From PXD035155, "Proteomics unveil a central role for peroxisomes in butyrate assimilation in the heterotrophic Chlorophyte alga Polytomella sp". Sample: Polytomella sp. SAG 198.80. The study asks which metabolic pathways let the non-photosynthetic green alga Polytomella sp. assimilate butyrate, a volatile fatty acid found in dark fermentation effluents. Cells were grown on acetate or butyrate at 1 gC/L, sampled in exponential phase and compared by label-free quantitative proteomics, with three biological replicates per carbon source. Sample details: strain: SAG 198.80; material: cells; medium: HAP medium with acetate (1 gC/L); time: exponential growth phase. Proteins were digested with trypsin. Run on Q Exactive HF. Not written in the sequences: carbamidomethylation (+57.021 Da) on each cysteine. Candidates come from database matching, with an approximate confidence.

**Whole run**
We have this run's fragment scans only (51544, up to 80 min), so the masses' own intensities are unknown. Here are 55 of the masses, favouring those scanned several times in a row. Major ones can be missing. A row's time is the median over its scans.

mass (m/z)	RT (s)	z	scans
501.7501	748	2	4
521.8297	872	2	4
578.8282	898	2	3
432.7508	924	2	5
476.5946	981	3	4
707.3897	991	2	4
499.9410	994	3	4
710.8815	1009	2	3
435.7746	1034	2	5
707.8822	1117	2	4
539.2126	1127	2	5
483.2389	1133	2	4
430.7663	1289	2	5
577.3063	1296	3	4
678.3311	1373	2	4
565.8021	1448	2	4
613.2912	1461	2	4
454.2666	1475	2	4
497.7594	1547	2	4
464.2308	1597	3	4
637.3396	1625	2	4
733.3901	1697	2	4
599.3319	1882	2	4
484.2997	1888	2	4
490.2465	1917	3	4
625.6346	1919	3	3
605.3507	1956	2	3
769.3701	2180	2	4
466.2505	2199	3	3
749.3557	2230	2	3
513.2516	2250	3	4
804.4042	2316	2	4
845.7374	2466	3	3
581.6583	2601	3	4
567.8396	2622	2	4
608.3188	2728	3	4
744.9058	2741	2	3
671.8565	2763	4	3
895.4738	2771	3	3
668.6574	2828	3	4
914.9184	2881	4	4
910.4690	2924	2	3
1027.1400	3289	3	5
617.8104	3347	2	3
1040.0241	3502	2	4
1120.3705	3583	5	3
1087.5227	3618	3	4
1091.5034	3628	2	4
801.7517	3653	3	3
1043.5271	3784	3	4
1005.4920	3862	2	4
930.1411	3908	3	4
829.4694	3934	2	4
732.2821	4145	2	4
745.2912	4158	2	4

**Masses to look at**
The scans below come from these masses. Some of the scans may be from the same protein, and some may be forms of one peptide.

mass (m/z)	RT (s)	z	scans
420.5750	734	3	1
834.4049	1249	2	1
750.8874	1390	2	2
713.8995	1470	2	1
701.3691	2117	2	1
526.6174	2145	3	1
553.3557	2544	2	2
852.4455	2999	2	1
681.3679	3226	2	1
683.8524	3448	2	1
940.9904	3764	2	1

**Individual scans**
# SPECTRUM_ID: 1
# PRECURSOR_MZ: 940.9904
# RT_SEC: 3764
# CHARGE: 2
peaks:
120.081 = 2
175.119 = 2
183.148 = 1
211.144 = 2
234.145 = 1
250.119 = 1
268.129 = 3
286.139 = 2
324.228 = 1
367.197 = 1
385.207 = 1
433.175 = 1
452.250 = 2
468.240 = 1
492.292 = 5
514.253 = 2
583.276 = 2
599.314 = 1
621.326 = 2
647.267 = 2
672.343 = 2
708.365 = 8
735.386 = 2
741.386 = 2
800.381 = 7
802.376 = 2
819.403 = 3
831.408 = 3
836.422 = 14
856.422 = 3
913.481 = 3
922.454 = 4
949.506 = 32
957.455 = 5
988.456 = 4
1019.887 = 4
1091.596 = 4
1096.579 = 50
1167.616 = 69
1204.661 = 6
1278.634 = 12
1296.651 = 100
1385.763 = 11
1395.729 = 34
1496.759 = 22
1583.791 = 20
Proposed peptide: LSPSTVEAFLQSEGFLR - 99%
Source protein: Peroxin-3 (PPAR00522_LOCUS14309, A0A7S0V7Y1, Polytomella parva)
Fragment annotation:
- 1296.651: y11
- 1167.616: y10
- 1096.579: y9
- 1395.729: y12
- 949.506: y8
- 1496.759: y13
- 1583.791: y14
- 836.422: y7
- 1278.634: y11-18
- 708.365: y6
- 492.292: y4
- 268.129: internal-PST-18
- 819.403: y7-17
- 286.139: internal-PST
- 621.326: y5
- 514.253: internal-PSTVE
- 120.081: imm F
- 175.119: y1
- 385.207: b4
- 367.197: b4-18
- 468.240: b5-18

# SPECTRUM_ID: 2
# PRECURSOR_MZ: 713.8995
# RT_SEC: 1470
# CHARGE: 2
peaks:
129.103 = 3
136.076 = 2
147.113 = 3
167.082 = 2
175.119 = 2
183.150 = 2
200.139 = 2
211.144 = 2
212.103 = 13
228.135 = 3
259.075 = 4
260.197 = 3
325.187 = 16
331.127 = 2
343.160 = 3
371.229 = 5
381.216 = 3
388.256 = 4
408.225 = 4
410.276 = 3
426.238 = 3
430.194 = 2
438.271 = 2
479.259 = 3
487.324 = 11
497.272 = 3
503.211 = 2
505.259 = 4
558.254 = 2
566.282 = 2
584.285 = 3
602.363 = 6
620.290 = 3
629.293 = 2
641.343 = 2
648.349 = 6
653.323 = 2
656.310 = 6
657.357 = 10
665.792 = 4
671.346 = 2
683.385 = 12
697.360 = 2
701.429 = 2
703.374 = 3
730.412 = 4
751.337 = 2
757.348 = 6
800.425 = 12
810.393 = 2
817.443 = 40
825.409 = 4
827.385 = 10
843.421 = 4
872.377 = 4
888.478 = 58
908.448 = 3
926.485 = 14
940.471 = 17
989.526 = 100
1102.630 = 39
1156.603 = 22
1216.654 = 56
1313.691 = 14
Proposed peptide: IPNLTASQDVQIK - 99%
Source protein: Uncharacterized protein (PPAR00522_LOCUS1152, A0A7S0UJV7, Polytomella parva)
Fragment annotation:
- 989.526: y9
- 888.478: y8
- 1216.654: y11
- 817.443: y7
- 940.471: b9
- 325.187: b3
- 212.103: internal-PN
- 487.324: y4
- 657.357: y12^2
- 648.349: y12-18^2
- 371.229: y3-17
- 388.256: y3
- 730.412: y6
- 410.276: a4
- 260.197: y2
- 129.103: y1-18
- 426.238: internal-PNLT
- 228.135: internal-NL
- 147.113: y1
- 497.272: internal-PNLTA
- 343.160: internal-QDV
- 438.271: b4
- 183.150: a2
- 211.144: b2
- 430.194: internal-SQDV
- 200.139: internal-NL-28
- 331.127: internal-SQD

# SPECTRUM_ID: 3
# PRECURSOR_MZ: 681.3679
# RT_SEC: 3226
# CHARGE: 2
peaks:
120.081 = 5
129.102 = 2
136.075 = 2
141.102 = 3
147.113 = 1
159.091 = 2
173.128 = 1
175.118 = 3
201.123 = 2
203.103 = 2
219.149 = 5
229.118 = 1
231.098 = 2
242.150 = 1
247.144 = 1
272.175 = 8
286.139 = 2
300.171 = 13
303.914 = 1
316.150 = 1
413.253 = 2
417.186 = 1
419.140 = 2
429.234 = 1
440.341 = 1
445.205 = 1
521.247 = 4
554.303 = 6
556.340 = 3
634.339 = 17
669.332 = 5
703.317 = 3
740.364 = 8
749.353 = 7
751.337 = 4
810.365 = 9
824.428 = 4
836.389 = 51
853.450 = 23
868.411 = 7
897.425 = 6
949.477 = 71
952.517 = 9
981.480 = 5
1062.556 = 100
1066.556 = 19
Proposed peptide: IWLLSDLSCVR - 99%
Source protein: Guanine nucleotide-binding protein subunit beta-like protein (PPAR00522_LOCUS10094, A0A7S0YD85, Polytomella parva)
Fragment annotation:
- 1062.556: y9
- 949.477: y8
- 836.389: y7
- 634.339: y5
- 300.171: b2
- 272.175: a2
- 749.353: y6
- 521.247: y4
- 175.118: y1
- 413.253: b3
- 159.091: imm W
- 201.123: internal-LS
- 429.234: internal-LLSD
- 417.186: y3-17
- 229.118: internal-DL
- 173.128: internal-LS-28
- 316.150: internal-LSD
Looks chimeric with: TESDSEVLLNVLADEIHR/3 at m/z 680.68, with b2 231.098, y4 554.303, y5 669.332, y6 740.364, y7 853.450, y8 952.517, y9 1066.556

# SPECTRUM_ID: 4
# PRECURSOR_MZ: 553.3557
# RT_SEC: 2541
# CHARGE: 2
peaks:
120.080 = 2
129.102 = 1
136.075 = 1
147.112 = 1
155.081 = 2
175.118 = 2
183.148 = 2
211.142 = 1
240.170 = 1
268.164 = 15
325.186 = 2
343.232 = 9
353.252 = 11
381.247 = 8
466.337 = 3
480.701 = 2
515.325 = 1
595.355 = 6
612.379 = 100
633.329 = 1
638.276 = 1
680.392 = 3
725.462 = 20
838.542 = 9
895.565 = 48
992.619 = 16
Proposed peptide: LPGLIPAGVLR - 99%
Source protein: Guanine nucleotide-binding protein subunit beta-like protein (PPAR00522_LOCUS10094, A0A7S0YD85, Polytomella parva)
Fragment annotation:
- 612.379: y6
- 895.565: y9
- 725.462: y7
- 992.619: y10
- 268.164: b3
- 353.252: a4
- 838.542: y8
- 381.247: b4
- 595.355: y6-17
- 155.081: internal-PG
- 175.118: y1
- 183.148: a2
- 325.186: internal-PAGV
- 240.170: a3
- 515.325: y5
- 211.142: b2

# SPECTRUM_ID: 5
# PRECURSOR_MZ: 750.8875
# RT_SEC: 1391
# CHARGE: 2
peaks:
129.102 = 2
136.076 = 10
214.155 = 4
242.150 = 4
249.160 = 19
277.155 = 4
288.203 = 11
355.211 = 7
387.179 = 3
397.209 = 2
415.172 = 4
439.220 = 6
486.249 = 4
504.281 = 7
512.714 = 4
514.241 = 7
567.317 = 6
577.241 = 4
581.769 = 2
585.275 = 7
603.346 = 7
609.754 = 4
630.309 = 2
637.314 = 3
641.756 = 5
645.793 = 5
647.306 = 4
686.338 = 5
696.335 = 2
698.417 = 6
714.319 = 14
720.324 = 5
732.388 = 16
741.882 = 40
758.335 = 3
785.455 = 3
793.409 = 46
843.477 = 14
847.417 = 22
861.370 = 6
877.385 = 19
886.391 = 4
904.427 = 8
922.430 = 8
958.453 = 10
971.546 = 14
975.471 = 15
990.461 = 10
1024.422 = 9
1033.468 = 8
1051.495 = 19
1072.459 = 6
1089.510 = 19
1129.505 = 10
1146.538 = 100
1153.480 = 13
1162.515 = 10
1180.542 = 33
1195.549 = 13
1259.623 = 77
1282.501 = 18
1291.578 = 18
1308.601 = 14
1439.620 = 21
Proposed peptide: QLIGNQDEVTDLR - 99%
Source protein: Guanine nucleotide-binding protein subunit beta-like protein (PPAR00522_LOCUS10094, A0A7S0YD85, Polytomella parva)
Fragment annotation:
- 1146.538: y10
- 1259.623: y11
- 741.882: parent-18^2
- 847.417: y7
- 1089.510: y9
- 732.388: y6
- 975.471: y8
- 1195.549: b11-18
- 288.203: y2
- 958.453: y8-17
- 1129.505: y10-17
- 603.346: y5
- 504.281: y4
- 214.155: a2
- 242.150: b2
- 630.309: y11^2

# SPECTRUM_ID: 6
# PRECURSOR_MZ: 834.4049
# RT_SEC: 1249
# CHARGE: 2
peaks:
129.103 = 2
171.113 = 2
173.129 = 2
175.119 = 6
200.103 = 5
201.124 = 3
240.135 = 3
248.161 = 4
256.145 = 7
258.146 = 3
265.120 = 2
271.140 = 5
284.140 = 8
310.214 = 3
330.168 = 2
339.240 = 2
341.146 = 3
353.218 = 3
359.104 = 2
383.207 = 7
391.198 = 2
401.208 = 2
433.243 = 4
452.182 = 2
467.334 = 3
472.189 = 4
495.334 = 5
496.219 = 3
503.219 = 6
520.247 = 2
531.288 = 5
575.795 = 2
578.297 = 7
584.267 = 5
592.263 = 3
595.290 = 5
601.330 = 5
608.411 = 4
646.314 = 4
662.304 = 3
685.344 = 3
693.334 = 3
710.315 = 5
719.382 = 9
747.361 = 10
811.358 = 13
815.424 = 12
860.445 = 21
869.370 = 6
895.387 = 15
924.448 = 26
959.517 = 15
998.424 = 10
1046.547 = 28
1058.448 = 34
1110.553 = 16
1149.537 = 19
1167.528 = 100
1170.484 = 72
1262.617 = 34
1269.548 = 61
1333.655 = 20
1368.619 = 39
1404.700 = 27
Proposed peptide: AQAASESVLTDVSM(ox)SR - 90%
Source protein: Peroxin-3 (PPAR00522_LOCUS14309, A0A7S0V7Y1, Polytomella parva)
Fragment annotation:
- 1262.617: y12-64
- 1046.547: y10-64
- 1404.700: y14-64
- 924.448: y8
- 860.445: y8-64
- 1333.655: y13-64
- 1110.553: y10
- 959.517: y9-64
- 811.358: y7
- 747.361: y7-64
- 175.119: y1
- 531.288: y5-64
- 710.315: y6
- 200.103: b2
- 271.140: b3
- 595.290: y5
- 646.314: y6-64
- 496.219: y4

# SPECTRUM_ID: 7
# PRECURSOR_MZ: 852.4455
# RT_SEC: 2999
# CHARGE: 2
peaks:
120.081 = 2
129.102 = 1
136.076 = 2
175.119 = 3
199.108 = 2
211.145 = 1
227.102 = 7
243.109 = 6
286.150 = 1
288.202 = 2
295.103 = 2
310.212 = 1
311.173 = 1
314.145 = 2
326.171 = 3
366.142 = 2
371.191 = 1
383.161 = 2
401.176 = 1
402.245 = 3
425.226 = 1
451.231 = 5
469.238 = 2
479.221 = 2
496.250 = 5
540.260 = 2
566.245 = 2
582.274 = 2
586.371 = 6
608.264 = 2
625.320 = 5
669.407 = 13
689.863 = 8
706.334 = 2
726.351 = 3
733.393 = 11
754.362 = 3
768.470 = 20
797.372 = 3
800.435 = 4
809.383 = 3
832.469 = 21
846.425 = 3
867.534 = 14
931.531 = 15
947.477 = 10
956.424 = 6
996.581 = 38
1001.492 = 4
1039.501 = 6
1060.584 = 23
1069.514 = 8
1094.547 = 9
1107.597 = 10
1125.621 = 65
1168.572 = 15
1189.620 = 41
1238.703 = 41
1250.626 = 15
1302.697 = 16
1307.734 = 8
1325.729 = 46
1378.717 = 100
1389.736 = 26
Proposed peptide: unidentified

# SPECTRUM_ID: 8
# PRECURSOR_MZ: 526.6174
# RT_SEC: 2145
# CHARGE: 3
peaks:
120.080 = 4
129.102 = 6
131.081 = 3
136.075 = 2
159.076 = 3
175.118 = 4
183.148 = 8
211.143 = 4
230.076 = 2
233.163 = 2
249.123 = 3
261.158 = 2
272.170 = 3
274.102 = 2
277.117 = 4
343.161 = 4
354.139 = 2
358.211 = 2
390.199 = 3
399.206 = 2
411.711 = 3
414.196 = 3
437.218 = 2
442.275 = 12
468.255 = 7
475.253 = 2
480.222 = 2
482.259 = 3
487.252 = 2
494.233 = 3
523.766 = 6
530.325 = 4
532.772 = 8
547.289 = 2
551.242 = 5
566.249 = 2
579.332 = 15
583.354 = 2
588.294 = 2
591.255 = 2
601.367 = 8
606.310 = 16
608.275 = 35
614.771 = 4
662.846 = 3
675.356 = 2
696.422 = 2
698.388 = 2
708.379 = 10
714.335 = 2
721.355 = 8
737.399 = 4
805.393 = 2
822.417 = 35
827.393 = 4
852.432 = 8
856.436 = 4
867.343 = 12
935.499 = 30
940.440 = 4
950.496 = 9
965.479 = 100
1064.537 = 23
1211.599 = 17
Proposed peptide: GVPLFEINEHGLPR - 99%
Source protein: Uncharacterized protein (PPAR00522_LOCUS20967, A0A7S0YS80, Polytomella parva)
Fragment annotation:
- 822.417: y7
- 935.499: y8
- 1064.537: y9
- 1211.599: y10
- 606.310: y10^2
- 579.332: y5
- 442.275: y4
- 708.379: y6
- 532.772: y9^2
- 183.148: internal-PL-28
- 468.255: y8^2
- 523.766: y9-18^2
- 129.102: a2
- 120.080: imm F
- 211.143: internal-PL
- 175.118: y1
- 277.117: internal-FE
- 390.199: internal-LFE
- 411.711: y7^2
- 272.170: y2
- 249.123: internal-FE-28
- 494.233: internal-INEH
- 662.846: y11^2
- 805.393: y7-17
- 487.252: internal-PLFE
- 233.163: internal-LF-28
- 358.211: internal-PLF
- 588.294: b11-18^2
- 261.158: internal-LF

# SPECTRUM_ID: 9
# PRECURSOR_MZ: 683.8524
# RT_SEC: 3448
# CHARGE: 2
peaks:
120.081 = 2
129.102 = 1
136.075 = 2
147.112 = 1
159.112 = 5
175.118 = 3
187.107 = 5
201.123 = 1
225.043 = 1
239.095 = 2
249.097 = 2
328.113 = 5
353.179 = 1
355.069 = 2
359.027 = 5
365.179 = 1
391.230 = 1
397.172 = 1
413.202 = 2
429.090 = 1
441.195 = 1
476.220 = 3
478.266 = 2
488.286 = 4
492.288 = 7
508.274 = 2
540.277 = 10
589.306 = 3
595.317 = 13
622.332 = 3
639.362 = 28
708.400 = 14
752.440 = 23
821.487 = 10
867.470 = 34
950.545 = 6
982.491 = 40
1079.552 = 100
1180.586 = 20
Proposed peptide: SVTPDDIFGFLR - 99%
Source protein: Peroxin-3 (PPAR00522_LOCUS14309, A0A7S0V7Y1, Polytomella parva)
Fragment annotation:
- 1079.552: y9
- 982.491: y8
- 867.470: y7
- 639.362: y5
- 752.440: y6
- 1180.586: y10
- 540.277: y9^2
- 492.288: y4
- 328.113: internal-PDD
- 187.107: b2
- 159.112: a2
- 622.332: y5-17
- 175.118: y1
- 413.202: internal-VTPD
- 120.081: imm F
- 441.195: internal-PDDI
- 201.123: internal-VT

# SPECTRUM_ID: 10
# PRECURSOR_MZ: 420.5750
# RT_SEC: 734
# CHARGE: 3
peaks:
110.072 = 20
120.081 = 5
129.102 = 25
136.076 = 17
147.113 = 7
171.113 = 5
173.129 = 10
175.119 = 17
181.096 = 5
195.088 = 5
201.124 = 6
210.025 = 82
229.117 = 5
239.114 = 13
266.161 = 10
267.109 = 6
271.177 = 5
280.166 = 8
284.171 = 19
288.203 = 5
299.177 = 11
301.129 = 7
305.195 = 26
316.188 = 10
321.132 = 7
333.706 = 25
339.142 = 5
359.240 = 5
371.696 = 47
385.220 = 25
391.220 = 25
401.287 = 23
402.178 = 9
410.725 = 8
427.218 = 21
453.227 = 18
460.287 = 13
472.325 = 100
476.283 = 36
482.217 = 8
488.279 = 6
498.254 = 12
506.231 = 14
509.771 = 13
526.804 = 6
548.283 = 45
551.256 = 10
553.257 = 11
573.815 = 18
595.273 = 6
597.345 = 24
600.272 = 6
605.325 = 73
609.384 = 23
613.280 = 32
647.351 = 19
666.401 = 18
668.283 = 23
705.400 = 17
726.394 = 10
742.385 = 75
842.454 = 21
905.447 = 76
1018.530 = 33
Proposed peptide: KLLGMDGKELR - 90%
Source protein: Uncharacterized protein (PPAR00522_LOCUS4561, A0A6U0U6K4, Polytomella parva)
Fragment annotation:
- 905.447: y8
- 1018.530: y9
- 453.227: y8^2
- 175.119: y1
- 509.771: y9^2
- 288.203: y2
- 271.177: y2-17

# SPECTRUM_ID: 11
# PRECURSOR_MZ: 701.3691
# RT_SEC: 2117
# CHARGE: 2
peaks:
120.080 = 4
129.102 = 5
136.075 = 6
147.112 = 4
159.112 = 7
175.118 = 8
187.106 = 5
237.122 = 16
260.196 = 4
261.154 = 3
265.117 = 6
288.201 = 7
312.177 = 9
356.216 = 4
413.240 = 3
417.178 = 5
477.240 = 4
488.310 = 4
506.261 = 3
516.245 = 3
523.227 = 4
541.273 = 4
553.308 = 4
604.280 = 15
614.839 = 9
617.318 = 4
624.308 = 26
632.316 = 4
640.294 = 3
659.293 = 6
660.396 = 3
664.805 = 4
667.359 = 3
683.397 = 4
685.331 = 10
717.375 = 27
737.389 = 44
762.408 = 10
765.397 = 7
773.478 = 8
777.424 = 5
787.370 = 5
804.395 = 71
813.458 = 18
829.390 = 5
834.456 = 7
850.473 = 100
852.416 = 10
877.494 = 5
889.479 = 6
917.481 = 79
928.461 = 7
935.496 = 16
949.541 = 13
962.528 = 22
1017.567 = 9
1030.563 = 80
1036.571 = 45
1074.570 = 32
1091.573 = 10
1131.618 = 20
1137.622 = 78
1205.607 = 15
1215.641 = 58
Proposed peptide: TYTSVILFTSNR - 99%
Source protein: Uncharacterized protein (PPAR00522_LOCUS20967, A0A7S0YS80, Polytomella parva)
Fragment annotation:
- 850.473: y7
- 1137.622: y10
- 1036.571: y9
- 737.389: y6
- 624.308: y5
- 237.122: a2
- 949.541: y8
- 175.118: y1
- 136.075: imm Y
- 265.117: b2
- 477.240: y4
- 120.080: imm F

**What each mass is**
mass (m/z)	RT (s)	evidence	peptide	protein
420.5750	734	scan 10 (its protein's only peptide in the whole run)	KLLGMDGKELR	Uncharacterized protein (A0A6U0U6K4) (rests on one peptide)
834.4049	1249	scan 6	AQAASESVLTDVSM(ox)SR	Peroxin-3 (A0A7S0V7Y1)
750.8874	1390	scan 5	QLIGNQDEVTDLR	Guanine nucleotide-binding protein subunit beta-like protein (A0A7S0YD85)
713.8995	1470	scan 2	IPNLTASQDVQIK	Uncharacterized protein (A0A7S0UJV7)
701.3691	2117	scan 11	TYTSVILFTSNR	Uncharacterized protein (A0A7S0YS80)
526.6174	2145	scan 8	GVPLFEINEHGLPR	Uncharacterized protein (A0A7S0YS80)
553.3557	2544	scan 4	LPGLIPAGVLR	Guanine nucleotide-binding protein subunit beta-like protein (A0A7S0YD85)
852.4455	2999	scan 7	not assigned	-
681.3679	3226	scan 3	IWLLSDLSCVR	Guanine nucleotide-binding protein subunit beta-like protein (A0A7S0YD85)
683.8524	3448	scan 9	SVTPDDIFGFLR	Peroxin-3 (A0A7S0V7Y1)
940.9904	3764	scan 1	LSPSTVEAFLQSEGFLR	Peroxin-3 (A0A7S0V7Y1)

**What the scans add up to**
- Scans 1, 6 and 9: 3 peptides of Peroxin-3 (PPAR00522_LOCUS14309, A0A7S0V7Y1, Polytomella parva). These scans cover residues 178-194 and 204-231 of its 394 residues.
- Scans 3, 4 and 5: 3 peptides of Guanine nucleotide-binding protein subunit beta-like protein (PPAR00522_LOCUS10094, A0A7S0YD85, Polytomella parva). These scans cover residues 170-182, 428-438 and 467-477 of its 571 residues.
- Scans 8 and 11: 2 peptides of Uncharacterized protein (PPAR00522_LOCUS20967, A0A7S0YS80, Polytomella parva). These scans cover residues 59-70 and 239-252 of its 331 residues.